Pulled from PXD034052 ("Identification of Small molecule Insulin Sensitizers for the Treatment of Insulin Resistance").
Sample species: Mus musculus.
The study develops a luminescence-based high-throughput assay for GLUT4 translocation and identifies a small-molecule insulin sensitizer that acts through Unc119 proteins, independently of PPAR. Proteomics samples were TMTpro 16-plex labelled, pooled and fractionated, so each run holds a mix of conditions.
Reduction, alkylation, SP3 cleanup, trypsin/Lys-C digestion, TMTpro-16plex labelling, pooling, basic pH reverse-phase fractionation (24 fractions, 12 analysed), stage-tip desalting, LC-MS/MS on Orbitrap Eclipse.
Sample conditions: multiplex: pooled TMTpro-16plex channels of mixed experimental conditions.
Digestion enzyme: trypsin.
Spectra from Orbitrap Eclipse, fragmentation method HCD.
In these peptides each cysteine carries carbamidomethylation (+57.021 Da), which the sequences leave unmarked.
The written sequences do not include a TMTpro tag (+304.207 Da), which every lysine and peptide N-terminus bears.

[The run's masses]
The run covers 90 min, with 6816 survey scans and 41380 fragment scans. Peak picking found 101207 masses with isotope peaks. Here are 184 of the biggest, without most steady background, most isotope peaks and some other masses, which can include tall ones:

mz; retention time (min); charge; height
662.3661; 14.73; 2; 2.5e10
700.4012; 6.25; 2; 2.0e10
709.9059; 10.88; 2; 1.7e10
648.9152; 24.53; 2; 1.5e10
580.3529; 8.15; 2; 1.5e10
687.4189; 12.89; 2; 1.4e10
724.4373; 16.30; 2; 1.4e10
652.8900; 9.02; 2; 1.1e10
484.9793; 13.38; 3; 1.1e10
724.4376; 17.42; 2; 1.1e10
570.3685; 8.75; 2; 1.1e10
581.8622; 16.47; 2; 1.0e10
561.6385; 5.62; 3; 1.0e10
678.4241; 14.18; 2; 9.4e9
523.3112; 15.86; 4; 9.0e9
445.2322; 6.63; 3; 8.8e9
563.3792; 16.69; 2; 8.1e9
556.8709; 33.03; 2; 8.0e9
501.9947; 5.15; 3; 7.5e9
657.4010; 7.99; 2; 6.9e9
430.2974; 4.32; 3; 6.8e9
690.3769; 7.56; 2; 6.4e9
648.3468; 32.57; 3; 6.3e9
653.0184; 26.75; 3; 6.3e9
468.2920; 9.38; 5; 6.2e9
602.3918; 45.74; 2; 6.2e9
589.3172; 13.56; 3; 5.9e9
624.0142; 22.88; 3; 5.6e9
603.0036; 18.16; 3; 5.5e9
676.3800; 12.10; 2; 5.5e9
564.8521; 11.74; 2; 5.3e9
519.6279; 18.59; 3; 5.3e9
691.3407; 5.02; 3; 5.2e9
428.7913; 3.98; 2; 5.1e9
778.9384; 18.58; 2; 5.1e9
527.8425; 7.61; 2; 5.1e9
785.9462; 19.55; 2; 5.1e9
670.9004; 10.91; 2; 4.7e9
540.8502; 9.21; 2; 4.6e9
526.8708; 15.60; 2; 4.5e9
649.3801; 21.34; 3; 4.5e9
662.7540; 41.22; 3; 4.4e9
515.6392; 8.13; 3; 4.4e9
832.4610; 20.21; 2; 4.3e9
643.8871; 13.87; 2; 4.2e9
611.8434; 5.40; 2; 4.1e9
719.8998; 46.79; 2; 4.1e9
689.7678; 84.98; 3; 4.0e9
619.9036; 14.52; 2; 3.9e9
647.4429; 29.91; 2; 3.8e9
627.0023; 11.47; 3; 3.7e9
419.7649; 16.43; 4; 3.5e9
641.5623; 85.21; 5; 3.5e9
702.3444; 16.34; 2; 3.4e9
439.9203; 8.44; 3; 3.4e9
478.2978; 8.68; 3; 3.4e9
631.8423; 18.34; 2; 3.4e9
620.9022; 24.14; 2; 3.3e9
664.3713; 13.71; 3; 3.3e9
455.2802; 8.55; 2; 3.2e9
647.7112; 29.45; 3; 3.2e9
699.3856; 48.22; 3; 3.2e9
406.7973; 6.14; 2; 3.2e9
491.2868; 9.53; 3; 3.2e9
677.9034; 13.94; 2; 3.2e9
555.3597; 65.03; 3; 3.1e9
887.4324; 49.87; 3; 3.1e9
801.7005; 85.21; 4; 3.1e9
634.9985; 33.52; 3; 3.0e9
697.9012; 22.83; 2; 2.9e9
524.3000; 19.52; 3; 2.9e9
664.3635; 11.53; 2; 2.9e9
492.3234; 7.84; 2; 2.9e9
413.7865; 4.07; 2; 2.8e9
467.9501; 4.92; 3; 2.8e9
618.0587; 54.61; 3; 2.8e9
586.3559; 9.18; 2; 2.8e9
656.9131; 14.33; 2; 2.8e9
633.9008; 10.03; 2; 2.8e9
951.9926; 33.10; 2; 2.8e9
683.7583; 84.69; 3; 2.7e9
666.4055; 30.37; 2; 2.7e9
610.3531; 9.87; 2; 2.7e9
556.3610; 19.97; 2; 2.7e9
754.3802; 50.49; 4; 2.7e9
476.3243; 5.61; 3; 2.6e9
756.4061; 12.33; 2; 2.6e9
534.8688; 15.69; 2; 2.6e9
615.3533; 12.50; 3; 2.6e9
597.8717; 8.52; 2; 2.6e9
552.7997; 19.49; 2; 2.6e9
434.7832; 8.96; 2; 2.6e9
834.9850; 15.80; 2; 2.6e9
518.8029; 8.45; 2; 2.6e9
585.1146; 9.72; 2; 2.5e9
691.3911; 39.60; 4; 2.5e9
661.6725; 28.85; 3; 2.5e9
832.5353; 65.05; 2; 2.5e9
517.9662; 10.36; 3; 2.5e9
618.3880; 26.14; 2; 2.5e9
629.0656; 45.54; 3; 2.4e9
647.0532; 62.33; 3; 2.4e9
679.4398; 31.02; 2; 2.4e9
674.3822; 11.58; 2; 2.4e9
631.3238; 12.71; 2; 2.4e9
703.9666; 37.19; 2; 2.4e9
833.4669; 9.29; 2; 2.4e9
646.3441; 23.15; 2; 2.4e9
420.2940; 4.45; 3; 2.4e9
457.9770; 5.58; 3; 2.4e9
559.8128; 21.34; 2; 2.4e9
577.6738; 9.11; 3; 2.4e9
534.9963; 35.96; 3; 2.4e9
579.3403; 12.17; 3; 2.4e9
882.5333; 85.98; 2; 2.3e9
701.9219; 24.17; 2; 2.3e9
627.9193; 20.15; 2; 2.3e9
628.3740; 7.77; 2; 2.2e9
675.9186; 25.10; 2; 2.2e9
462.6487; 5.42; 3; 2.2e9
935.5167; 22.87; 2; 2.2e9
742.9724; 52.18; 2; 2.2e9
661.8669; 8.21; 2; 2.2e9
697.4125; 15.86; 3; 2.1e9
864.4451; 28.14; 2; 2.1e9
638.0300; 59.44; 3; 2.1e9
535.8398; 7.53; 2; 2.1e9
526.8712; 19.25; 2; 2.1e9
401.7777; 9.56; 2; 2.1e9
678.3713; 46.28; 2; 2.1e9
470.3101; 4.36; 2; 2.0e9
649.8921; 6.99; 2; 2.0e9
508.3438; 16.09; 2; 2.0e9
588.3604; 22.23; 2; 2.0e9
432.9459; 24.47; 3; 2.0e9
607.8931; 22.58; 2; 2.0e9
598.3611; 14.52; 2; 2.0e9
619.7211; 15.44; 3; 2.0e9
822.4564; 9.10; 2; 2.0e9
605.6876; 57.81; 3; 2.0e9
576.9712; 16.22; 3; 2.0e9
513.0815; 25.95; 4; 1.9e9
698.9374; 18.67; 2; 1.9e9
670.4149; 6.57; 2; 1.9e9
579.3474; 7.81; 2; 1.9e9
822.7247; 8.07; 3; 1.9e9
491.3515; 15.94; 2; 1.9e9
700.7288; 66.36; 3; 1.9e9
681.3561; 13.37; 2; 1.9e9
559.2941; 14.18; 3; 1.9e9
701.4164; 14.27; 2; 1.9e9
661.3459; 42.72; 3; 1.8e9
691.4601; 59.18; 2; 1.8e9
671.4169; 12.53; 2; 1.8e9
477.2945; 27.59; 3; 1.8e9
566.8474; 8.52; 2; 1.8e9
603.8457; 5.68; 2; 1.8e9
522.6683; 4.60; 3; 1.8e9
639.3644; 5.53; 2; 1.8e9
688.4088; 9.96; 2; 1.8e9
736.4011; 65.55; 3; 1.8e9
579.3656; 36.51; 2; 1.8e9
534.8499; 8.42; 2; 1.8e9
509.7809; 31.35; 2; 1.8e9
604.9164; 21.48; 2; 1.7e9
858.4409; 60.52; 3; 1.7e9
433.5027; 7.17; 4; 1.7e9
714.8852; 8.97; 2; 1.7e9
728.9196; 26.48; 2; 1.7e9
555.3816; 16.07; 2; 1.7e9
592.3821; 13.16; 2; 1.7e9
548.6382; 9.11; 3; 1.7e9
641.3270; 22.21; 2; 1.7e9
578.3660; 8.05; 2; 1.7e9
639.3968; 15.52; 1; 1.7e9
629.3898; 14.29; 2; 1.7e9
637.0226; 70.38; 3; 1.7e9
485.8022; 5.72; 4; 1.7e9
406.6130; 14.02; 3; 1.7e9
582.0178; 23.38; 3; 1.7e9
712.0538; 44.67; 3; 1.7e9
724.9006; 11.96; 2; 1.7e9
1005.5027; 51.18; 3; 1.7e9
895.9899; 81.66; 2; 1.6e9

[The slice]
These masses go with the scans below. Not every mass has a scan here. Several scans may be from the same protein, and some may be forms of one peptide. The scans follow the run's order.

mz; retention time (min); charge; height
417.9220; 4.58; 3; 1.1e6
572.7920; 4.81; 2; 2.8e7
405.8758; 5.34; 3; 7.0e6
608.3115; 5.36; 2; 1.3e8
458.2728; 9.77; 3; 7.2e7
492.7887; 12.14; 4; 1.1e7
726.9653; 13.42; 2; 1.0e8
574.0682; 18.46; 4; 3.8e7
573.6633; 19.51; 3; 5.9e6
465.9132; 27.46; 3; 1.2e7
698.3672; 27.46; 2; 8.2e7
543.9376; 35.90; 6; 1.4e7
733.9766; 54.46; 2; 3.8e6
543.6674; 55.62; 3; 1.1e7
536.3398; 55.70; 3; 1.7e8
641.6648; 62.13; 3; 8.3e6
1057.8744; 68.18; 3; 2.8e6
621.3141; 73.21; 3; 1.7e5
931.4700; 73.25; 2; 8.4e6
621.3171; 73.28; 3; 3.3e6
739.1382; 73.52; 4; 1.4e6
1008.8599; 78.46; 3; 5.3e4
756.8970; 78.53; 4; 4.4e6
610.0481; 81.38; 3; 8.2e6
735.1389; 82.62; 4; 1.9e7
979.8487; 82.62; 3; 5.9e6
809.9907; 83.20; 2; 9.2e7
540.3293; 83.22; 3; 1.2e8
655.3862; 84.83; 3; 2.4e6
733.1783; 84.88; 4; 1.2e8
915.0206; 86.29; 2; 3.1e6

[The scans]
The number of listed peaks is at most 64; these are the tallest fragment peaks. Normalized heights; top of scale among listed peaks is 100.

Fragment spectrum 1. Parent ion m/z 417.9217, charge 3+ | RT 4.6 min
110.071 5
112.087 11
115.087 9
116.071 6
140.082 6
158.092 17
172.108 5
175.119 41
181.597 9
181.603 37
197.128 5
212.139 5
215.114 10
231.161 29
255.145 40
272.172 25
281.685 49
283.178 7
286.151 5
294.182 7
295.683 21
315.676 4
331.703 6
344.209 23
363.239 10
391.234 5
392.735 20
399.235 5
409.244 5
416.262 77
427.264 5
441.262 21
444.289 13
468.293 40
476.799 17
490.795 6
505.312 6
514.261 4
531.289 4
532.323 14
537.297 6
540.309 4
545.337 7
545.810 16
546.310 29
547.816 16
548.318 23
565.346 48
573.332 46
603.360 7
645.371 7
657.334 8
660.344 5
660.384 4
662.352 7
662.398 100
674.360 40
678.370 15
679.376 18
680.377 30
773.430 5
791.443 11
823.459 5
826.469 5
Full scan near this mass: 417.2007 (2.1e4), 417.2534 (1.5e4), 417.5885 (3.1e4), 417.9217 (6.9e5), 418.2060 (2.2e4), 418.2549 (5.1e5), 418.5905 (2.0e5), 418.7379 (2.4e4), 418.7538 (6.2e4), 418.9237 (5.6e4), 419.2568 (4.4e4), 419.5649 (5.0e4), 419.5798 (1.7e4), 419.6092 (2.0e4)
Interpreted peaks: 175.119 -> y1 | 272.172 -> y2 | 468.293 -> y4 | 565.346 -> y5 | 283.178 -> y5(2+) | 662.398 -> y6 | 331.703 -> y6(2+) | 791.443 -> y7 | 231.161 -> b1(2+) | 295.683 -> b2(2+) | 344.209 -> b3(2+) | 392.735 -> b4(2+) | 441.262 -> b5(2+) | 490.795 -> b6(2+) | 158.092 -> y1-17 | 255.145 -> y2-17 | 548.318 -> y5-17 | 645.371 -> y6-17 | 773.430 -> y7-18 | 573.332 -> b2-17 | 197.128 -> internal PV | 294.182 -> internal PPV | 391.234 -> internal PPPV | 112.087 -> imm(R-17)
Best match: REPPPVPR (high, 99%)

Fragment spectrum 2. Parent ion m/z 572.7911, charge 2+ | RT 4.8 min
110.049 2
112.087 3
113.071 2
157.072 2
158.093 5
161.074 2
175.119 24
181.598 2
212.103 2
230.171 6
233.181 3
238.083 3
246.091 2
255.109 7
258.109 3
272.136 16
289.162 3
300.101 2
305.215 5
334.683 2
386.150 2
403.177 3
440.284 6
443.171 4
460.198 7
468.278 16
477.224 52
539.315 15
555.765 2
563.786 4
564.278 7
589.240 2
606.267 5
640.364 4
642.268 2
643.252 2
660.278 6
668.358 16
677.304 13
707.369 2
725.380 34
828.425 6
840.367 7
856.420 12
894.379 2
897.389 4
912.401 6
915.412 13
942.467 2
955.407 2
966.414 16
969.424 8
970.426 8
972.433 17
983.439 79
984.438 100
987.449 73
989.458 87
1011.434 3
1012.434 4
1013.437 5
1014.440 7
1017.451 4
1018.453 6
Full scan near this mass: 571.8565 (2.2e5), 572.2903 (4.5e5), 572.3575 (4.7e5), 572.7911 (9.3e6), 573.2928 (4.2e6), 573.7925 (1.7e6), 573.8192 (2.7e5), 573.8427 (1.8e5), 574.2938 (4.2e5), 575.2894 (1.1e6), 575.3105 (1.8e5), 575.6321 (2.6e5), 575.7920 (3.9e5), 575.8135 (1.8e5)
Interpreted peaks: 175.119 -> y1 | 289.162 -> y2 | 477.224 -> y4 | 606.267 -> y5 | 677.304 -> y6 | 468.278 -> b1 | 539.315 -> b2 | 668.358 -> b3 | 725.380 -> b4 | 856.420 -> b5 | 158.093 -> y1-17 | 272.136 -> y2-17 | 403.177 -> y3-17 | 460.198 -> y4-17 | 589.240 -> y5-17 | 660.278 -> y6-17 | 707.369 -> b4-18 | 440.284 -> a1 | 640.364 -> a3 | 828.425 -> a5 | 563.786 -> parent-18(2+) | 564.278 -> parent-17(2+) | 258.109 -> internal AEG | 112.087 -> imm(R-17) | 305.215 -> cleaved tag
Best match: YAEGMNR (high, 99%)

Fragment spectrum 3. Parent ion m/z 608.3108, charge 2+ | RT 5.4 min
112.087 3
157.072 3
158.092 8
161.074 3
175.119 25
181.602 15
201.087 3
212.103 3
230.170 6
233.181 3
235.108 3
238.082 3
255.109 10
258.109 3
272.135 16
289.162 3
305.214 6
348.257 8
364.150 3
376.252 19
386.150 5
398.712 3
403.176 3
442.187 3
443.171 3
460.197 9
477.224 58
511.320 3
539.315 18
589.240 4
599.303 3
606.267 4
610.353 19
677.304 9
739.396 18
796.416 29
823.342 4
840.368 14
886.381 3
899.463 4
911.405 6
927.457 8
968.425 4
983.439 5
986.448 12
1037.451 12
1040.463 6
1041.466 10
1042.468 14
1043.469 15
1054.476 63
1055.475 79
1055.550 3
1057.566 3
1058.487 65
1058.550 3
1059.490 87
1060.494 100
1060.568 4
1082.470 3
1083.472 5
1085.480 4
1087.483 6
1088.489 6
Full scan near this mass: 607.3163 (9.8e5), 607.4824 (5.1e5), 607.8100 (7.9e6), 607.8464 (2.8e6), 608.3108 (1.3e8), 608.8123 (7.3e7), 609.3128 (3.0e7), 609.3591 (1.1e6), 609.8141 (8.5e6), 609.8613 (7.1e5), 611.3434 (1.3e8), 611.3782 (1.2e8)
Relative to scan 2, the neutral mass is about 71.04 Da heavier. Recurring here: that scan's y1, y2, y4, y5 and y6. Moved by the same mass: that scan's b1 to 539.315 (b2 here), b2 to 610.353 (b3 here), b3 to 739.396 (b4 here), b4 to 796.416 (b5 here), b5 to 927.457 (b6 here).
Interpreted peaks: 175.119 -> y1 | 289.162 -> y2 | 477.224 -> y4 | 606.267 -> y5 | 677.304 -> y6 | 840.368 -> y7 | 376.252 -> b1 | 539.315 -> b2 | 610.353 -> b3 | 739.396 -> b4 | 796.416 -> b5 | 927.457 -> b6 | 158.092 -> y1-17 | 272.135 -> y2-17 | 403.176 -> y3-17 | 460.197 -> y4-17 | 589.240 -> y5-17 | 823.342 -> y7-17 | 348.257 -> a1 | 511.320 -> a2 | 899.463 -> a6 | 599.303 -> parent-18(2+) | 258.109 -> internal AEG | 364.150 -> internal YAE | 112.087 -> imm(R-17) | 305.214 -> cleaved tag
Best match: AYAEGMNR (high, 99%)

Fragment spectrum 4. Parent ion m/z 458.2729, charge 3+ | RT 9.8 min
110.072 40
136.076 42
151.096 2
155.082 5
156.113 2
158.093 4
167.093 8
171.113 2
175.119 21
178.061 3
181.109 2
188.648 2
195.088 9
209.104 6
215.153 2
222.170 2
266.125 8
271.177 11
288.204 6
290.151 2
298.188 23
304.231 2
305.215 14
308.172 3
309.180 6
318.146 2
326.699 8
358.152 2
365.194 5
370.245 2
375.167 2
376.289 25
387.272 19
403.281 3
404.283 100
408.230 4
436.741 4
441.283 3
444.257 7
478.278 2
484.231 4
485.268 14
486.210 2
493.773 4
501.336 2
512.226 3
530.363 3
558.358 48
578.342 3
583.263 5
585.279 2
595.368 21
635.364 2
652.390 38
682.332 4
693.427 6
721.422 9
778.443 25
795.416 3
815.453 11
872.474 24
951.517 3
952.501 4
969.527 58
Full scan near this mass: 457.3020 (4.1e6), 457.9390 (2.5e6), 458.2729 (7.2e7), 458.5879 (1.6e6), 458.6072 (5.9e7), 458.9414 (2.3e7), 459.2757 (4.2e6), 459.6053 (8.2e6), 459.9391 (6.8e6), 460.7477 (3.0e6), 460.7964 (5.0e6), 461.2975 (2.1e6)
Interpreted peaks: 175.119 -> y1 | 288.204 -> y2 | 387.272 -> y3 | 595.368 -> y5 | 298.188 -> y5(2+) | 652.390 -> y6 | 326.699 -> y6(2+) | 815.453 -> y7 | 408.230 -> y7(2+) | 872.474 -> y8 | 436.741 -> y8(2+) | 969.527 -> y9 | 485.268 -> y9(2+) | 404.283 -> b1 | 501.336 -> b2 | 558.358 -> b3 | 721.422 -> b4 | 778.443 -> b5 | 493.773 -> b7(2+) | 158.093 -> y1-17 | 271.177 -> y2-17 | 370.245 -> y3-17 | 441.283 -> y4-17 | 578.342 -> y5-17 | 635.364 -> y6-17 | 952.501 -> y9-17 | 376.289 -> a1 | 530.363 -> a3 | 693.427 -> a4 | 155.082 -> internal PG | 167.093 -> internal GH-28 | 171.113 -> internal AV | 181.109 -> internal HA-28 | 195.088 -> internal GH | 209.104 -> internal HA | 266.125 -> internal GHA | 308.172 -> internal HAV | 318.146 -> internal PGY | 358.152 -> internal YGH | 365.194 -> internal GHAV | 375.167 -> internal PGYG | 512.226 -> internal PGYGH | 583.263 -> internal PGYGHA | 110.072 -> imm(H) | 136.076 -> imm(Y) | 305.215 -> cleaved tag
Best match: VPGYGHAVLR (high, 99%)

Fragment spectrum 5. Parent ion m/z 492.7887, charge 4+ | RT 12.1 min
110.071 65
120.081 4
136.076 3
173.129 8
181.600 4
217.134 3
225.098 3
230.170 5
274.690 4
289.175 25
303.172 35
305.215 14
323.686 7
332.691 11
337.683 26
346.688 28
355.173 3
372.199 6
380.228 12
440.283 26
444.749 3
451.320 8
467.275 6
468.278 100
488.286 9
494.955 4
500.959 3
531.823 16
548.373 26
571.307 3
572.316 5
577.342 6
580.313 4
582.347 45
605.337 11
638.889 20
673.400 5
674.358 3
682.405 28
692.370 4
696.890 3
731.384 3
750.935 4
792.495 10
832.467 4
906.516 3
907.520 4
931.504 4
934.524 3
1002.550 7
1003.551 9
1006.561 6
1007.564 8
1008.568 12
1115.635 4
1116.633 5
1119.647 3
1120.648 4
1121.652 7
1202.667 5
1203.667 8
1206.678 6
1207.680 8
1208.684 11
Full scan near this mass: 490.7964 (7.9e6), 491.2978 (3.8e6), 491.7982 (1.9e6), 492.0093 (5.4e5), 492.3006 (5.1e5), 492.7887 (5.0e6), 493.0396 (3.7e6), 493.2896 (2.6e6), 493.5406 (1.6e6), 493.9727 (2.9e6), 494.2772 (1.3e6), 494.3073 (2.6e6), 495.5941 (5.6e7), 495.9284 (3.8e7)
Interpreted peaks: 451.320 -> y1 | 548.373 -> y2 | 274.690 -> y2(2+) | 792.495 -> y4 | 531.823 -> y7(2+) | 582.347 -> y8(2+) | 638.889 -> y9(2+) | 682.405 -> y10(2+) | 750.935 -> y11(2+) | 500.959 -> y11(3+) | 468.278 -> b1 | 605.337 -> b2 | 303.172 -> b2(2+) | 692.370 -> b3 | 346.688 -> b3(2+) | 673.400 -> y10-18(2+) | 674.358 -> b3-18 | 337.683 -> b3-18(2+) | 444.749 -> b5-18(2+) | 580.313 -> b8-17(2+) | 440.283 -> a1 | 577.342 -> a2 | 488.286 -> parent-18(4+) | 225.098 -> internal HS | 372.199 -> internal TGGR | 110.071 -> imm(H) | 120.081 -> imm(F) | 136.076 -> imm(Y) | 305.215 -> cleaved tag
Best match: YHSLTGGRPFPK (high, 99%)

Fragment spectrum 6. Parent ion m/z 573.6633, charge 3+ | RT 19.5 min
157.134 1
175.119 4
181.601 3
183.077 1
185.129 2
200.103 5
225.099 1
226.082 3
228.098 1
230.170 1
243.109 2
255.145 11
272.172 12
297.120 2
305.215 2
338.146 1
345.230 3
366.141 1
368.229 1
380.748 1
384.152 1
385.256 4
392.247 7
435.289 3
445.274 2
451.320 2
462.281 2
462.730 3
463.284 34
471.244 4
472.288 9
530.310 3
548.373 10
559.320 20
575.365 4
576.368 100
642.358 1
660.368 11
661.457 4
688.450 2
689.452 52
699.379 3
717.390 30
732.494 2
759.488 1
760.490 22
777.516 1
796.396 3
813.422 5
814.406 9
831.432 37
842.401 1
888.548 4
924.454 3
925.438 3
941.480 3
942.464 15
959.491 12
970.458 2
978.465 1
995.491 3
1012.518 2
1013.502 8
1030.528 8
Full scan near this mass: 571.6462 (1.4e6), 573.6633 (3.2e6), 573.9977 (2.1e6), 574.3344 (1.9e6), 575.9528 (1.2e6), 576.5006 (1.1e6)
Interpreted peaks: 175.119 -> y1 | 272.172 -> y2 | 385.256 -> y3 | 472.288 -> y4 | 559.320 -> y5 | 660.368 -> y6 | 717.390 -> y7 | 831.432 -> y8 | 959.491 -> y9 | 1030.528 -> y10 | 392.247 -> b1 | 463.284 -> b2 | 576.368 -> b3 | 689.452 -> b4 | 760.490 -> b5 | 888.548 -> b6 | 255.145 -> y2-17 | 368.229 -> y3-17 | 642.358 -> y6-18 | 699.379 -> y7-18 | 813.422 -> y8-18 | 814.406 -> y8-17 | 941.480 -> y9-18 | 942.464 -> y9-17 | 471.244 -> y9-18(2+) | 1012.518 -> y10-18 | 1013.502 -> y10-17 | 445.274 -> b2-18 | 435.289 -> a2 | 548.373 -> a3 | 661.457 -> a4 | 732.494 -> a5 | 157.134 -> internal AL-28 | 185.129 -> internal AL | 200.103 -> internal AQ | 243.109 -> internal QN | 305.215 -> cleaved tag
Best match: SALLAQNGTSSLPR (high, 99%)

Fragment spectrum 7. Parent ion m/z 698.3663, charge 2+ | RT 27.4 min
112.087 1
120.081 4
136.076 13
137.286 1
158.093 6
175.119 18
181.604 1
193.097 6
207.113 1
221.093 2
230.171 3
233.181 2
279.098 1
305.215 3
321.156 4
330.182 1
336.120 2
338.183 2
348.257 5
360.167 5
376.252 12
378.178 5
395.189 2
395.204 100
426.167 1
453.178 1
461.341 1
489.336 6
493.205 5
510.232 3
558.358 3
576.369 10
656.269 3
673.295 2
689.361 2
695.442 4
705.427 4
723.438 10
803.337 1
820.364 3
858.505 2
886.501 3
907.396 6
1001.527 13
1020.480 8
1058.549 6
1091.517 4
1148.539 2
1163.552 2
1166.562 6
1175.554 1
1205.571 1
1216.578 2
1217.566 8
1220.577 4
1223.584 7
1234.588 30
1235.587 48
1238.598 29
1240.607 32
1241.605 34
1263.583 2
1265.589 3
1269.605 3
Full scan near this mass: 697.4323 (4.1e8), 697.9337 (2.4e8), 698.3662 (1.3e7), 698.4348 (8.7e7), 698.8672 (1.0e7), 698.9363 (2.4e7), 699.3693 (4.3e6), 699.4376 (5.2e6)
Interpreted peaks: 175.119 -> y1 | 338.183 -> y2 | 395.204 -> y3 | 510.232 -> y4 | 673.295 -> y5 | 820.364 -> y6 | 907.396 -> y7 | 1020.480 -> y8 | 376.252 -> b1 | 489.336 -> b2 | 576.369 -> b3 | 723.438 -> b4 | 886.501 -> b5 | 1001.527 -> b6 | 1058.549 -> b7 | 158.093 -> y1-17 | 321.156 -> y2-17 | 378.178 -> y3-17 | 493.205 -> y4-17 | 656.269 -> y5-17 | 803.337 -> y6-17 | 558.358 -> b3-18 | 705.427 -> b4-18 | 348.257 -> a1 | 461.341 -> a2 | 695.442 -> a4 | 858.505 -> a5 | 689.361 -> parent-18(2+) | 193.097 -> internal GY-28 | 221.093 -> internal GY | 279.098 -> internal YD | 336.120 -> internal YDG | 426.167 -> internal FYD | 112.087 -> imm(R-17) | 120.081 -> imm(F) | 136.076 -> imm(Y) | 305.215 -> cleaved tag
Best match: ALSFYDGYR (high, 99%)

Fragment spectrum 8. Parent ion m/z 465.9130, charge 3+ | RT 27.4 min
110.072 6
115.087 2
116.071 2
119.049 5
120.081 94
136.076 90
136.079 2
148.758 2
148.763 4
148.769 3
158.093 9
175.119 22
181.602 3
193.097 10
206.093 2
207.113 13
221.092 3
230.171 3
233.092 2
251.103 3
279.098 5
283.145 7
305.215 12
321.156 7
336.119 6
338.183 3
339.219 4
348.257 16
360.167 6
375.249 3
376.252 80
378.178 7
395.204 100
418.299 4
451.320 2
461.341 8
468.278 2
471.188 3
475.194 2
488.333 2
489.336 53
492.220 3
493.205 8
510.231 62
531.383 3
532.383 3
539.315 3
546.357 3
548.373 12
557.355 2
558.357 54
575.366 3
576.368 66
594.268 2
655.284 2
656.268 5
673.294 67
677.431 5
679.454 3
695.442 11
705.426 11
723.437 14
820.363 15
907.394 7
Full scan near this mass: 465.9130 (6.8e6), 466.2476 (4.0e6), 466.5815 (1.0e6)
The same neutral mass as scan 7, in a different charge state and at about the same time. Shared peaks include that scan's b4, y1, y2, y3, y4, y5, y6 and y7.
Interpreted peaks: 175.119 -> y1 | 338.183 -> y2 | 395.204 -> y3 | 510.231 -> y4 | 673.294 -> y5 | 820.363 -> y6 | 907.394 -> y7 | 376.252 -> b1 | 489.336 -> b2 | 576.368 -> b3 | 723.437 -> b4 | 158.093 -> y1-17 | 321.156 -> y2-17 | 378.178 -> y3-17 | 492.220 -> y4-18 | 493.205 -> y4-17 | 655.284 -> y5-18 | 656.268 -> y5-17 | 558.357 -> b3-18 | 705.426 -> b4-18 | 348.257 -> a1 | 461.341 -> a2 | 548.373 -> a3 | 695.442 -> a4 | 193.097 -> internal GY-28 | 221.092 -> internal GY | 251.103 -> internal YD-28 | 279.098 -> internal YD | 336.119 -> internal YDG | 120.081 -> imm(F) | 136.076 -> imm(Y) | 305.215 -> cleaved tag
Best match: ALSFYDGYR (high, 99%)

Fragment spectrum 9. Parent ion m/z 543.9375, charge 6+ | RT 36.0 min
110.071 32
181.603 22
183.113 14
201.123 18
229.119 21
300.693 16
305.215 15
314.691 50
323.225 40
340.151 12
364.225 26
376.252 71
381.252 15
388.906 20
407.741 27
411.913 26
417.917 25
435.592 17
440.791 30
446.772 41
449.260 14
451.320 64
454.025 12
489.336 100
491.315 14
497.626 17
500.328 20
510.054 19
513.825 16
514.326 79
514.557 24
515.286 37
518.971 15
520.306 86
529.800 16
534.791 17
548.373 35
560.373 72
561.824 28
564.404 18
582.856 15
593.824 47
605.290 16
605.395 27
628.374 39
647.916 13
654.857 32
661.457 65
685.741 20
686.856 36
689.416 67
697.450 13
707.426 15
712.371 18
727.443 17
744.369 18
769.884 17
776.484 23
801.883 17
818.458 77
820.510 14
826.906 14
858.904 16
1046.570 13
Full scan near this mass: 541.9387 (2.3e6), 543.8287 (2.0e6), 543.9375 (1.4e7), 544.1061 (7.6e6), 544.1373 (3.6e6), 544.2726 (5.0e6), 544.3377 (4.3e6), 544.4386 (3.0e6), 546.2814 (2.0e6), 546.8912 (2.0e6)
Interpreted peaks: 451.320 -> y1 | 605.395 -> y3 | 381.252 -> y4(2+) | 446.772 -> y5(2+) | 520.306 -> y6(2+) | 593.824 -> y7(2+) | 686.856 -> y9(2+) | 744.369 -> y10(2+) | 801.883 -> y11(2+) | 858.904 -> y12(2+) | 605.290 -> y13(3+) | 376.252 -> b1 | 489.336 -> b2 | 560.373 -> b3 | 689.416 -> b4 | 818.458 -> b5 | 1046.570 -> b7 | 491.315 -> y2-17 | 561.824 -> y7-64(2+) | 654.857 -> y9-64(2+) | 712.371 -> y10-64(2+) | 769.884 -> y11-64(2+) | 826.906 -> y12-64(2+) | 201.123 -> internal EV-28 | 229.119 -> internal EV | 305.215 -> cleaved tag
Best match: ALAEEVEVQDGPNDDGEM(+15.99)FMRPGK (medium, 75%); else ALAEEVEVQDGPNDDGEMFM(+15.99)RPGK (very low, 25%)
Too few site-determining ions to place the modification firmly.

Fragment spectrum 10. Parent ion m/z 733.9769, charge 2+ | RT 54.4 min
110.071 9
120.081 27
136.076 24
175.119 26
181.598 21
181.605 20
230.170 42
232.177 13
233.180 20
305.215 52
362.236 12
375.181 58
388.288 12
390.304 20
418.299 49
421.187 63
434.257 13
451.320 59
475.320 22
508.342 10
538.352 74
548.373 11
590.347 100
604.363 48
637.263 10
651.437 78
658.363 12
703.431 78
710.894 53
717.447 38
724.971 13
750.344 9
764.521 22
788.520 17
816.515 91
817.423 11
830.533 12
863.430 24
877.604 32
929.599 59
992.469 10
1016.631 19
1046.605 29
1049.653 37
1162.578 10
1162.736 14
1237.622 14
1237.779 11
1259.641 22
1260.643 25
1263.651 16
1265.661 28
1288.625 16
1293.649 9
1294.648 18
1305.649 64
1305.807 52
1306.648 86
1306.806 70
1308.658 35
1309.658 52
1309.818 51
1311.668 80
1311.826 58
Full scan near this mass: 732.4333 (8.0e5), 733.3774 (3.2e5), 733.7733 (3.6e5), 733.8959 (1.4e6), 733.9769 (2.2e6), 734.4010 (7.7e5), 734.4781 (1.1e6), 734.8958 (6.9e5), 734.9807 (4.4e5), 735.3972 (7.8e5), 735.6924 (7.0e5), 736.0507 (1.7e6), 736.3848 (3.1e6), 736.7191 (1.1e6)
Interpreted peaks: 451.320 -> y1 | 538.352 -> y2 | 651.437 -> y3 | 764.521 -> y4 | 877.604 -> y5 | 1049.653 -> y7 | 418.299 -> b1 | 475.320 -> b2 | 590.347 -> b3 | 703.431 -> b4 | 816.515 -> b5 | 929.599 -> b6 | 1016.631 -> b7 | 390.304 -> a1 | 788.520 -> a5 | 724.971 -> parent-18(2+) | 305.215 -> cleaved tag
Best match: LGDLILSK (high, 99%)

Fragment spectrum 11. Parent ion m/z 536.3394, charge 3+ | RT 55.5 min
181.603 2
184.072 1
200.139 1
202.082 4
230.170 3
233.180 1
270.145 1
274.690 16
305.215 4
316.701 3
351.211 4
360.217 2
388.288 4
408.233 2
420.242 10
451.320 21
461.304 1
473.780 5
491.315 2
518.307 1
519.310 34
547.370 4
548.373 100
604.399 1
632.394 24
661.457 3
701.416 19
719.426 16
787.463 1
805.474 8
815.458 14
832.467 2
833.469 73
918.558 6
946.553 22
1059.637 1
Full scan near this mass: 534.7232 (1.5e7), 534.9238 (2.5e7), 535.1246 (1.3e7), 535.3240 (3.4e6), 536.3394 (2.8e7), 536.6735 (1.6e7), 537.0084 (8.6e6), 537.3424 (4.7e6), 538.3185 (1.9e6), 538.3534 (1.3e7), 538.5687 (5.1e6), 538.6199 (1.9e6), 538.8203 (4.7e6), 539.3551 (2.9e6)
Interpreted peaks: 451.320 -> y1 | 548.373 -> y2 | 274.690 -> y2(2+) | 661.457 -> y3 | 420.242 -> b1 | 519.310 -> b2 | 632.394 -> b3 | 719.426 -> b4 | 833.469 -> b5 | 946.553 -> b6 | 1059.637 -> b7 | 701.416 -> b4-18 | 815.458 -> b5-18 | 491.315 -> a2 | 604.399 -> a3 | 805.474 -> a5 | 918.558 -> a6 | 184.072 -> internal SN-18 | 202.082 -> internal SN | 305.215 -> cleaved tag
Best match: DVLSNLIPK (high, 99%)

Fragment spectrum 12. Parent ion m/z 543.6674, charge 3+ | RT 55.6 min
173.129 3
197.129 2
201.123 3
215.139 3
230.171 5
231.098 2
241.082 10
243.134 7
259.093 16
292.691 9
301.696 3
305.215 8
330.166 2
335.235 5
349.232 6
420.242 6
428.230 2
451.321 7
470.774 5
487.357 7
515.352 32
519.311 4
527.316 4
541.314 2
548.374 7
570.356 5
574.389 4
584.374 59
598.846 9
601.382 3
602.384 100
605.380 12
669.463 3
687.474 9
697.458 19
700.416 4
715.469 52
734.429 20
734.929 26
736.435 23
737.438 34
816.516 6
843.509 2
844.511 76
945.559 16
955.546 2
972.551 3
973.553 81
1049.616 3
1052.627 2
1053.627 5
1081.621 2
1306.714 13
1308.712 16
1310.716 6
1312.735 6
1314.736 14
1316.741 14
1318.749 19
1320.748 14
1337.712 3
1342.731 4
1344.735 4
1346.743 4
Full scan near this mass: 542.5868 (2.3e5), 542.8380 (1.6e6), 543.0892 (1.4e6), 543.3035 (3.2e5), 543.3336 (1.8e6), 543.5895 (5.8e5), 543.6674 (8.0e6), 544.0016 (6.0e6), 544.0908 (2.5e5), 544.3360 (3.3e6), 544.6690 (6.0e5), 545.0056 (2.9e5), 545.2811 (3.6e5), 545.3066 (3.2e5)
Interpreted peaks: no ion series assigned
Best match: unidentified

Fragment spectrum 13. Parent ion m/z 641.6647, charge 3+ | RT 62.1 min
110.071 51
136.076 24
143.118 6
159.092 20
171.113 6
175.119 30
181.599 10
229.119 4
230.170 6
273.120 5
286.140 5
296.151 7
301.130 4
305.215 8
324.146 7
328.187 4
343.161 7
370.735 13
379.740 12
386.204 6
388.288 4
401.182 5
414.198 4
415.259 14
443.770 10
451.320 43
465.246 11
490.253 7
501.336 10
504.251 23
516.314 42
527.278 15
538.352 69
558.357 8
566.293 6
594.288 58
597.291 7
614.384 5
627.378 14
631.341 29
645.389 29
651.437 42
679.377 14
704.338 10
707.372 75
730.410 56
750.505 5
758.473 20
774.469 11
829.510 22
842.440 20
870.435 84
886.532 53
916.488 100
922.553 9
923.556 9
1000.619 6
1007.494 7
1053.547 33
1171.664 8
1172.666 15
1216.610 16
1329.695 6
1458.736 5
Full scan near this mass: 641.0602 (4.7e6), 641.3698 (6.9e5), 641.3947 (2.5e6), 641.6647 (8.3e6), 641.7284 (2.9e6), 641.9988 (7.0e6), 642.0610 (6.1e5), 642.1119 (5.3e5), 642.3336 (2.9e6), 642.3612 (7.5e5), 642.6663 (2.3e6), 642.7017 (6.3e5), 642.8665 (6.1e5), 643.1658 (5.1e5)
Interpreted peaks: 175.119 -> y1 | 516.314 -> y4 | 631.341 -> y5 | 730.410 -> y6 | 916.488 -> y7 | 1053.547 -> y8 | 527.278 -> y8(2+) | 1216.610 -> y9 | 1329.695 -> y10 | 1458.736 -> y11 | 465.246 -> b1 | 594.288 -> b2 | 707.372 -> b3 | 870.435 -> b4 | 1007.494 -> b5 | 504.251 -> b5(2+) | 597.291 -> b6(2+) | 704.338 -> b8(2+) | 273.120 -> y2-17 | 386.204 -> y3-17 | 566.293 -> a2 | 679.377 -> a3 | 842.440 -> a4 | 229.119 -> internal DL | 296.151 -> internal HW-28 | 301.130 -> internal YH | 324.146 -> internal HW | 328.187 -> internal VDL | 401.182 -> internal WVD | 110.071 -> imm(H) | 136.076 -> imm(Y) | 159.092 -> imm(W) | 305.215 -> cleaved tag
Best match: CELYHWVDLLDR (high, 99%)

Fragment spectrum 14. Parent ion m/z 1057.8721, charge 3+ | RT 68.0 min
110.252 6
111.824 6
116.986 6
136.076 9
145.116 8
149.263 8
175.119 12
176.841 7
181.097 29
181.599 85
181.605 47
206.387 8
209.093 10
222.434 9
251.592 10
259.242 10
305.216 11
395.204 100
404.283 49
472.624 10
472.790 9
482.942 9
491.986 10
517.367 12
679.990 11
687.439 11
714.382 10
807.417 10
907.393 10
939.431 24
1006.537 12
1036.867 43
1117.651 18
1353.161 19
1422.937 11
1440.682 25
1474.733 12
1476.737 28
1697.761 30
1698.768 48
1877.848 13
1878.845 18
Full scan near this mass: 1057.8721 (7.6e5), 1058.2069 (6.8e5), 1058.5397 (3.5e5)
Compared with scan 7, this peptide measures about 1775.88 Da heavier. Shared peaks include that scan's y1, y3 and y7.
Interpreted peaks: 175.119 -> y1 | 395.204 -> y3 | 907.393 -> y7 | 1440.682 -> y12 | 1697.761 -> y14 | 404.283 -> b1 | 517.367 -> b2 | 1117.651 -> b9 | 1877.848 -> y16-64 | 687.439 -> b4-18 | 136.076 -> imm(Y) | 305.216 -> cleaved tag | 1698.768 -> y14 13C | 1878.845 -> y16-64 13C
Best match: VISTGVQAGIPM(+15.99)PCFTTALSFYDGYR (fairly high, 90%)

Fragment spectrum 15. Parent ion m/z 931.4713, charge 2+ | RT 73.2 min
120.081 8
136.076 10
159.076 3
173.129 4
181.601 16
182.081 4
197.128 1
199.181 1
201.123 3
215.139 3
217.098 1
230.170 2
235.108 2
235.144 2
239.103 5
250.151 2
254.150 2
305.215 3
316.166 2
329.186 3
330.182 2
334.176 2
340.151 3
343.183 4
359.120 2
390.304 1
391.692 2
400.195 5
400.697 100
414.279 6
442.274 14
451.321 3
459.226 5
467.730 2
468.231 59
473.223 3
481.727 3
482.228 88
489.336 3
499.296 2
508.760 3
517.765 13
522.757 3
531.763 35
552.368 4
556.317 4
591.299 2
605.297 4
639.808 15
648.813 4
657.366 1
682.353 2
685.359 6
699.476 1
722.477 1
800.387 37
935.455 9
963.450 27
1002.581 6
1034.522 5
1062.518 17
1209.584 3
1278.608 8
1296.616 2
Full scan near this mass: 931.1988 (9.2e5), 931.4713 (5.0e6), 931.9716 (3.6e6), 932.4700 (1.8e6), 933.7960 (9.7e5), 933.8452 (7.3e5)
Interpreted peaks: 182.081 -> y1 | 239.103 -> y2 | 340.151 -> y3 | 442.274 -> b1 | 499.296 -> b2 | 556.317 -> b3 | 685.359 -> b4 | 800.387 -> b5 | 963.450 -> b6 | 1062.518 -> b7 | 531.763 -> b7(2+) | 1209.584 -> b8 | 605.297 -> b8(2+) | 1296.616 -> b9 | 648.813 -> b9(2+) | 522.757 -> b7-18(2+) | 1278.608 -> b9-18 | 639.808 -> b9-18(2+) | 414.279 -> a1 | 657.366 -> a4 | 935.455 -> a6 | 1034.522 -> a7 | 316.166 -> internal VFS-18 | 334.176 -> internal VFS | 359.120 -> internal GGED | 120.081 -> imm(F) | 136.076 -> imm(Y) | 305.215 -> cleaved tag
Best match: HGGEDYVFSLLTGY (high, 99%)

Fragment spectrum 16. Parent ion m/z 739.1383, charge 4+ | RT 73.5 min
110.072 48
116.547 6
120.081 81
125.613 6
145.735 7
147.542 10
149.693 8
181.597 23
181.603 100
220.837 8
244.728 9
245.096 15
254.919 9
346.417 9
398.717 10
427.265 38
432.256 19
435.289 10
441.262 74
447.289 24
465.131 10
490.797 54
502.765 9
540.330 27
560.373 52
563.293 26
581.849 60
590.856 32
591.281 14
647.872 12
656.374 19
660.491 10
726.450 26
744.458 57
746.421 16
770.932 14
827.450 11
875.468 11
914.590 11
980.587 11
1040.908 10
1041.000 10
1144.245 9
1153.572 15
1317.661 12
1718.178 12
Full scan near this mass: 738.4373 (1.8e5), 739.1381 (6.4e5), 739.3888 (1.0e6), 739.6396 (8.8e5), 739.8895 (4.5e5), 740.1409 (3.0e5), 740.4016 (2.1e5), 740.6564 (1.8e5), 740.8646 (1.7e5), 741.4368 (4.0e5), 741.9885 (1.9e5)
Interpreted peaks: 591.281 -> y5 | 1153.572 -> y10 | 447.289 -> b2 | 560.373 -> b3 | 744.458 -> b5 | 441.262 -> b6(2+) | 980.587 -> b7 | 490.797 -> b7(2+) | 540.330 -> b8(2+) | 590.856 -> b9(2+) | 656.374 -> b10(2+) | 827.450 -> b13(2+) | 726.450 -> b5-18 | 432.256 -> b6-18(2+) | 581.849 -> b9-18(2+) | 245.096 -> internal PM(+15.99) | 563.293 -> internal PTNLH | 110.072 -> imm(H) | 120.081 -> imm(F)
Best match: AALPSHVVTMLDNFPTNLHPM(+15.99)SQL (fairly high, 85%)

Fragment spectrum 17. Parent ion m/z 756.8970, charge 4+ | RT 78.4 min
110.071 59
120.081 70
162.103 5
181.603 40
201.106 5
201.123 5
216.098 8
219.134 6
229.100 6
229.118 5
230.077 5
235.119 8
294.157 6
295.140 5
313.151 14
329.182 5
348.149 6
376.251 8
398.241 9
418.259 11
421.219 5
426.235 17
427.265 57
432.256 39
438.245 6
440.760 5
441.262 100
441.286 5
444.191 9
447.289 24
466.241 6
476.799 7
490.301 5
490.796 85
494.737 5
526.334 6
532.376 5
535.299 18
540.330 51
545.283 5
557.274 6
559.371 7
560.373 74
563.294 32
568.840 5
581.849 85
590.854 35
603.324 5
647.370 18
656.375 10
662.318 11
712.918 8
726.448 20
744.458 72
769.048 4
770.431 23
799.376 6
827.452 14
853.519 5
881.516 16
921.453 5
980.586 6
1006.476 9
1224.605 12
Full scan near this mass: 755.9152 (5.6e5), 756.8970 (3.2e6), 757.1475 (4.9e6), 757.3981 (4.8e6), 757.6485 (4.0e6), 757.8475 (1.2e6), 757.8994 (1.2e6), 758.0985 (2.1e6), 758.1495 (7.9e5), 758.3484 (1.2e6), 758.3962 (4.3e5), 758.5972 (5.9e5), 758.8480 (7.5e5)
Compared with scan 16, this peptide measures about 71.03 Da heavier. Shared peaks include that scan's b5, b6(2+), b7, b7(2+), b8(2+), b9(2+), b10(2+) and b13(2+). Shifted by that mass: that scan's y5 to 662.318 (y6 here), y10 to 1224.605 (y11 here).
Interpreted peaks: 219.134 -> y2 | 662.318 -> y6 | 799.376 -> y7 | 1224.605 -> y11 | 376.251 -> b1 | 447.289 -> b2 | 560.373 -> b3 | 744.458 -> b5 | 881.516 -> b6 | 441.262 -> b6(2+) | 980.586 -> b7 | 490.796 -> b7(2+) | 540.330 -> b8(2+) | 590.854 -> b9(2+) | 656.375 -> b10(2+) | 712.918 -> b11(2+) | 770.431 -> b12(2+) | 827.452 -> b13(2+) | 201.123 -> y2-18 | 329.182 -> y3-18 | 726.448 -> b5-18 | 432.256 -> b6-18(2+) | 581.849 -> b9-18(2+) | 647.370 -> b10-18(2+) | 532.376 -> a3 | 853.519 -> a6 | 201.106 -> internal PM-28 | 216.098 -> internal TN | 229.100 -> internal PM | 229.118 -> internal LD | 230.077 -> internal DN | 235.119 -> internal HP | 295.140 -> internal PTN-18 | 313.151 -> internal PTN | 421.219 -> internal PSHV | 426.235 -> internal PTNL | 444.191 -> internal PMSQ | 466.241 -> internal TNLH | 557.274 -> internal PMSQL | 563.294 -> internal PTNLH | 110.071 -> imm(H) | 120.081 -> imm(F)
Best match: AALPSHVVTMLDNFPTNLHPMSQLS (high, 99%)

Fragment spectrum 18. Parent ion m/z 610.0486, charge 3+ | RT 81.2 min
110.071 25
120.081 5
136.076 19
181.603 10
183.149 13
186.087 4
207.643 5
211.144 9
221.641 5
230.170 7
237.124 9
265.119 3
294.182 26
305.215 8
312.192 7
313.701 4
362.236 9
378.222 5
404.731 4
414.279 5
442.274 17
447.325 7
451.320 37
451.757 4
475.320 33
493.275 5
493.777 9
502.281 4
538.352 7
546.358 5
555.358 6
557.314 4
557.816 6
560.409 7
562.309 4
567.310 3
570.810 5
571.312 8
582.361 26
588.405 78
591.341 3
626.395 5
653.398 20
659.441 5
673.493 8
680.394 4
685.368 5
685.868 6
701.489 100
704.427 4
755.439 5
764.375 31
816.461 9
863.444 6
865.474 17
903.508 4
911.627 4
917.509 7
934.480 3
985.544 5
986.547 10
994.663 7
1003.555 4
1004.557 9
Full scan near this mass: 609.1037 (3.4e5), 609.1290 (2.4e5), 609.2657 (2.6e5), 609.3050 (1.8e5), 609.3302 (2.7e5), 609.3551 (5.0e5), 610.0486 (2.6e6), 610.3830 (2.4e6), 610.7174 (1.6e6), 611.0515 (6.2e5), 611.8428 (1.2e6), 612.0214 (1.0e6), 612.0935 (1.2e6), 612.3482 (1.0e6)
Interpreted peaks: 451.320 -> y1 | 582.361 -> y2 | 653.398 -> y3 | 816.461 -> y4 | 917.509 -> y5 | 362.236 -> b1 | 475.320 -> b2 | 588.405 -> b3 | 701.489 -> b4 | 911.627 -> b6 | 994.663 -> b7-18 | 447.325 -> a2 | 560.409 -> a3 | 673.493 -> a4 | 183.149 -> internal LP-28 | 211.144 -> internal LP | 237.124 -> internal TY-28 | 265.119 -> internal TY | 294.182 -> internal PLT-18 | 312.192 -> internal PLT | 136.076 -> imm(Y) | 305.215 -> cleaved tag
Best match: GLLLPLTYAMK (high, 99%)

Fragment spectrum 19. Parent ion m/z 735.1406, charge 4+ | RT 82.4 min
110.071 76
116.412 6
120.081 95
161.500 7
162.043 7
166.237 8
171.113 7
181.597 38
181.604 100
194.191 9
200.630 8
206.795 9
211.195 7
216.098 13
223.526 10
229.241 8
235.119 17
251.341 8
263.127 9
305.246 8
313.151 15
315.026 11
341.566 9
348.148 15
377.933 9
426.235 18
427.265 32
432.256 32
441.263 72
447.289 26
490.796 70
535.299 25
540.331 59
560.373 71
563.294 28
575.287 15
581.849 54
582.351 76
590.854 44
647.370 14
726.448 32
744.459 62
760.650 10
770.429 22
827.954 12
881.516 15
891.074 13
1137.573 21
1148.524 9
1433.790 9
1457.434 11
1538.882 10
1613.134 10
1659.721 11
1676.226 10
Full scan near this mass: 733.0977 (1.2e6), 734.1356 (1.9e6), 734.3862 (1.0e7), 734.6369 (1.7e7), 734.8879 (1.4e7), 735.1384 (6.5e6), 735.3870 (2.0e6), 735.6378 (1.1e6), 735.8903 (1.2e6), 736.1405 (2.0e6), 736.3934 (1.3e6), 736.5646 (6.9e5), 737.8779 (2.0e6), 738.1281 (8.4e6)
Against scan 16, the neutral mass is about 15.99 Da lighter. Shared peaks include that scan's b2, b3, b5, b6(2+), b7(2+), b8(2+) and b9(2+). Moved by the same mass: scan 16's y5 to 575.287, y10 to 1137.573.
Interpreted peaks: 575.287 -> y5 | 1137.573 -> y10 | 447.289 -> b2 | 560.373 -> b3 | 744.459 -> b5 | 881.516 -> b6 | 441.263 -> b6(2+) | 490.796 -> b7(2+) | 540.331 -> b8(2+) | 590.854 -> b9(2+) | 770.429 -> b12(2+) | 726.448 -> b5-18 | 432.256 -> b6-18(2+) | 581.849 -> b9-18(2+) | 647.370 -> b10-18(2+) | 216.098 -> internal TN | 235.119 -> internal HP | 313.151 -> internal PTN | 426.235 -> internal PTNL | 563.294 -> internal PTNLH | 110.071 -> imm(H) | 120.081 -> imm(F) | 582.351 -> b9-18(2+) 13C
Best match: AALPSHVVTMLDNFPTNLHPMSQL (fairly high, 90%)

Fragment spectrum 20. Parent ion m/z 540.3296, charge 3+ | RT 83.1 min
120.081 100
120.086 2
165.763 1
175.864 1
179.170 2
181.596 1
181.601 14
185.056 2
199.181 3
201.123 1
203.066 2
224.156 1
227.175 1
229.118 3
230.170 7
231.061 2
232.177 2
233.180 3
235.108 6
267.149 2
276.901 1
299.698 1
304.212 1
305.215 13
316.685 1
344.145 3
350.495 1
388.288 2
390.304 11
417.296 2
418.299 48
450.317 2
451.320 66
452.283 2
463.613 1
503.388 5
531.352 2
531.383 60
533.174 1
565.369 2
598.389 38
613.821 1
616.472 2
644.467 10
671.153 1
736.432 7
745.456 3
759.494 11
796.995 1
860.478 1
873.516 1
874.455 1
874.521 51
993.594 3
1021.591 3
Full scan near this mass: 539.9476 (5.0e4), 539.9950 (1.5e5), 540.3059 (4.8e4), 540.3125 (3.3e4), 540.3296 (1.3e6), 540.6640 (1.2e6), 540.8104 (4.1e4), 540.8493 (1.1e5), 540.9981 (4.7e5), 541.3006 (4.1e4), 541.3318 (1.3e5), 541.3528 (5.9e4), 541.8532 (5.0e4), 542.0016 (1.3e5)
Interpreted peaks: 451.320 -> y1 | 598.389 -> y2 | 299.698 -> y2(2+) | 745.456 -> y3 | 860.478 -> y4 | 418.299 -> b1 | 531.383 -> b2 | 644.467 -> b3 | 759.494 -> b4 | 874.521 -> b5 | 1021.591 -> b6 | 390.304 -> a1 | 503.388 -> a2 | 616.472 -> a3 | 993.594 -> a6 | 199.181 -> internal LL-28 | 201.123 -> internal LD-28 | 203.066 -> internal DD-28 | 227.175 -> internal LL | 229.118 -> internal LD | 231.061 -> internal DD | 344.145 -> internal LDD | 120.081 -> imm(F) | 305.215 -> cleaved tag
Best match: LLLDDFFK (high, 99%)

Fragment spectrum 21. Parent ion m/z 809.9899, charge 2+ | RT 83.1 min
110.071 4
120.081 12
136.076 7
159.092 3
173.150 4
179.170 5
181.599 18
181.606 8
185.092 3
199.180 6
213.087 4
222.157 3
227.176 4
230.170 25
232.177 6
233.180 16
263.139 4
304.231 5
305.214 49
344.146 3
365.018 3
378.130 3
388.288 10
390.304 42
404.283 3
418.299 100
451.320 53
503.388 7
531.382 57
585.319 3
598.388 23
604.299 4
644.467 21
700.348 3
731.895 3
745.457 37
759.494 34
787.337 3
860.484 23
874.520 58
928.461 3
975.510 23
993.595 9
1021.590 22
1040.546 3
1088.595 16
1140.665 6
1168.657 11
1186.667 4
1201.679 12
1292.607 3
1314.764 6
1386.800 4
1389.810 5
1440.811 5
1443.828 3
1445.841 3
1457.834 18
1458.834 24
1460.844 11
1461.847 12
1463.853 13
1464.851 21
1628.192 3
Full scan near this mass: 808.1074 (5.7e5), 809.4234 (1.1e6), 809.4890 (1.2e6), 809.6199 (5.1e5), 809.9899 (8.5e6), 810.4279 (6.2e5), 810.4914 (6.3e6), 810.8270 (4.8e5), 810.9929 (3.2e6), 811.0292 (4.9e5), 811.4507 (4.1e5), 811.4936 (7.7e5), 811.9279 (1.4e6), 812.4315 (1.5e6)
The same neutral mass as scan 20, in a different charge state and at about the same time. Recurring here: that scan's b3, b4, b5, b6, y1, y2, y3 and y4.
Interpreted peaks: 451.320 -> y1 | 598.388 -> y2 | 745.457 -> y3 | 860.484 -> y4 | 975.510 -> y5 | 1088.595 -> y6 | 1201.679 -> y7 | 418.299 -> b1 | 531.382 -> b2 | 644.467 -> b3 | 759.494 -> b4 | 874.520 -> b5 | 1021.590 -> b6 | 1168.657 -> b7 | 390.304 -> a1 | 503.388 -> a2 | 993.595 -> a6 | 1140.665 -> a7 | 199.180 -> internal LL-28 | 227.176 -> internal LL | 344.146 -> internal LDD | 378.130 -> internal DDF | 120.081 -> imm(F) | 305.214 -> cleaved tag
Best match: LLLDDFFK (high, 99%)

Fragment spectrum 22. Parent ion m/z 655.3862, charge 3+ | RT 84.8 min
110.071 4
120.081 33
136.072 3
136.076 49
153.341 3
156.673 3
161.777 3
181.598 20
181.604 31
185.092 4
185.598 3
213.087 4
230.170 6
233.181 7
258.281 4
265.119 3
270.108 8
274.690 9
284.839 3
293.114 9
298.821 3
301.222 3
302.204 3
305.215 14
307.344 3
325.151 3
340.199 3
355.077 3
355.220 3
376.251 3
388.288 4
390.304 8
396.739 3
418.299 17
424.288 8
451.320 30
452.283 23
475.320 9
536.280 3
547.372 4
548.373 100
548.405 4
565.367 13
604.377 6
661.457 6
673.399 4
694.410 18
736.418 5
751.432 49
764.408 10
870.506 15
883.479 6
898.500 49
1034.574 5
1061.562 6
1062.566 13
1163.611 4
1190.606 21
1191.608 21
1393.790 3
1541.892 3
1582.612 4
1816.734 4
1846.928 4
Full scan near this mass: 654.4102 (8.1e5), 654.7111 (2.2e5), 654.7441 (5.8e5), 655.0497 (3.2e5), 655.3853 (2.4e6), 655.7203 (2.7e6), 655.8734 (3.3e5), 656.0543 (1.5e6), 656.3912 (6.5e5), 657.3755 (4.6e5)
Interpreted peaks: 451.320 -> y1 | 548.373 -> y2 | 274.690 -> y2(2+) | 661.457 -> y3 | 452.283 -> b1 | 565.367 -> b2 | 694.410 -> b3 | 751.432 -> b4 | 898.500 -> b5 | 1061.562 -> b6 | 1190.606 -> b7 | 424.288 -> a1 | 870.506 -> a5 | 265.119 -> internal YE-28 | 293.114 -> internal YE | 120.081 -> imm(F) | 136.076 -> imm(Y) | 305.215 -> cleaved tag | 1191.608 -> b7 13C
Best match: FLEGFYEIIPK (high, 99%)

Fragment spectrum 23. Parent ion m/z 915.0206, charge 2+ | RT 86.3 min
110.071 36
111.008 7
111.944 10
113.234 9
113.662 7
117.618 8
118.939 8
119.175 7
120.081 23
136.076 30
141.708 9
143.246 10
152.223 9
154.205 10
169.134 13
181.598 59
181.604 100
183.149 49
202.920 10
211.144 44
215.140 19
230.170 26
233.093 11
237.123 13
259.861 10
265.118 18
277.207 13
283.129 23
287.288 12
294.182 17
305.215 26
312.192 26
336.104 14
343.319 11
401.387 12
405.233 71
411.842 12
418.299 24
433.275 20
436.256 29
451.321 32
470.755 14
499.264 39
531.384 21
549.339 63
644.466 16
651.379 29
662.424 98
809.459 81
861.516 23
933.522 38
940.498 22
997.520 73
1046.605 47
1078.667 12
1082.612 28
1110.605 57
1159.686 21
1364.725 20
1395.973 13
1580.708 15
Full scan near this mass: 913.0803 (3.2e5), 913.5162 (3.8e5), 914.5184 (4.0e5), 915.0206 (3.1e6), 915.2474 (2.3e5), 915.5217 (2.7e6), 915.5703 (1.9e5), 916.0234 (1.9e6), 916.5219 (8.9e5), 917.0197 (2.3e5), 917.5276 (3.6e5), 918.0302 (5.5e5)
Interpreted peaks: 283.129 -> y2 | 436.256 -> b1 | 549.339 -> b2 | 662.424 -> b3 | 809.459 -> b4 | 940.498 -> b5 | 997.520 -> b6 | 1110.605 -> b7 | 265.118 -> y2-18 | 933.522 -> b6-64 | 1046.605 -> b7-64 | 1159.686 -> b8-64 | 1082.612 -> a7 | 294.182 -> internal PLT-18 | 312.192 -> internal PLT | 336.104 -> internal M(+15.99)MG | 136.076 -> imm(Y) | 305.215 -> cleaved tag
Best match: MLLM(+15.99)MGLLLPLTY (high, 99%)

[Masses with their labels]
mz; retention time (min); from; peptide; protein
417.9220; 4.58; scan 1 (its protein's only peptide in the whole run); REPPPVPR; Ctu2 (rests on one peptide)
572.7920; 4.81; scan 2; YAEGMNR; Cs
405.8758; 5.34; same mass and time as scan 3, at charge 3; AYAEGMNR; Cs
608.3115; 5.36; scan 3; AYAEGMNR; Cs
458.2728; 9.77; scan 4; VPGYGHAVLR; Cs
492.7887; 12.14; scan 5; YHSLTGGRPFPK; Phldb1
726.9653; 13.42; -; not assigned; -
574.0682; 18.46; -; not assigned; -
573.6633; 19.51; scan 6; SALLAQNGTSSLPR; Phldb1
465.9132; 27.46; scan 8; ALSFYDGYR; Pgd
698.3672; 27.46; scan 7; ALSFYDGYR; Pgd
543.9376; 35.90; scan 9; ALAEEVEVQDGPNDDGEM(+15.99)FMRPGK (site uncertain); Cyc1
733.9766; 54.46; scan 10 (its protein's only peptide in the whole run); LGDLILSK; Eed (rests on one peptide)
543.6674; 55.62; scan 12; not assigned; -
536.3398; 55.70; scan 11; DVLSNLIPK; Cs
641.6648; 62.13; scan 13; CELYHWVDLLDR; Huwe1
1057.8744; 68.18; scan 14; VISTGVQAGIPM(+15.99)PCFTTALSFYDGYR; Pgd
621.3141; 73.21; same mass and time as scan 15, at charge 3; HGGEDYVFSLLTGY; Cyc1
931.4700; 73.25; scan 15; HGGEDYVFSLLTGY; Cyc1
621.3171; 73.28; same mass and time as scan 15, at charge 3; HGGEDYVFSLLTGY; Cyc1
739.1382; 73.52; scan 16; AALPSHVVTMLDNFPTNLHPM(+15.99)SQL; Cs
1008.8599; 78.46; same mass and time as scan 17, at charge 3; AALPSHVVTMLDNFPTNLHPMSQLS; Cs
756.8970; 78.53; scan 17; AALPSHVVTMLDNFPTNLHPMSQLS; Cs
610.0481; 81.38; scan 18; GLLLPLTYAMK; Cyc1
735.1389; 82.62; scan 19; AALPSHVVTMLDNFPTNLHPMSQL; Cs
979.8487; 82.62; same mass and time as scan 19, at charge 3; AALPSHVVTMLDNFPTNLHPMSQL; Cs
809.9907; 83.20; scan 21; LLLDDFFK; Pgd
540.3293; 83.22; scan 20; LLLDDFFK; Pgd
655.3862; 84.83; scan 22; FLEGFYEIIPK; Huwe1
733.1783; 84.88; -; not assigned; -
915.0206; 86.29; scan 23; MLLM(+15.99)MGLLLPLTY; Cyc1

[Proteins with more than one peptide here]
- Scans 2, 3, 4, 11, 16, 17 and 19: 6 peptides of Citrate synthase, mitochondrial (Cs, Q9CZU6). These scans cover residues 35-43, 145-169, 184-191 and 342-351 of its 464 residues.
- Scans 5 and 6: 2 peptides of Pleckstrin homology-like domain family B member 1 (Phldb1, Q6PDH0). These scans cover residues 899-910 and 1012-1025 of its 1371 residues.
- Scans 7, 8, 14, 20 and 21: 3 peptides of 6-phosphogluconate dehydrogenase, decarboxylating (Pgd, Q9DCD0). These scans cover residues 389-396 and 409-434 of its 483 residues.
- Scans 9, 15, 18 and 23: 4 peptides of Cytochrome c1, heme protein, mitochondrial (Cyc1, Q9D0M3). These scans cover residues 147-170, 205-218 and 292-307 of its 325 residues.
- Scans 13 and 22: 2 peptides of E3 ubiquitin-protein ligase HUWE1 (Huwe1, Q7TMY8). These scans cover residues 49-60 and 4229-4239 of its 4377 residues.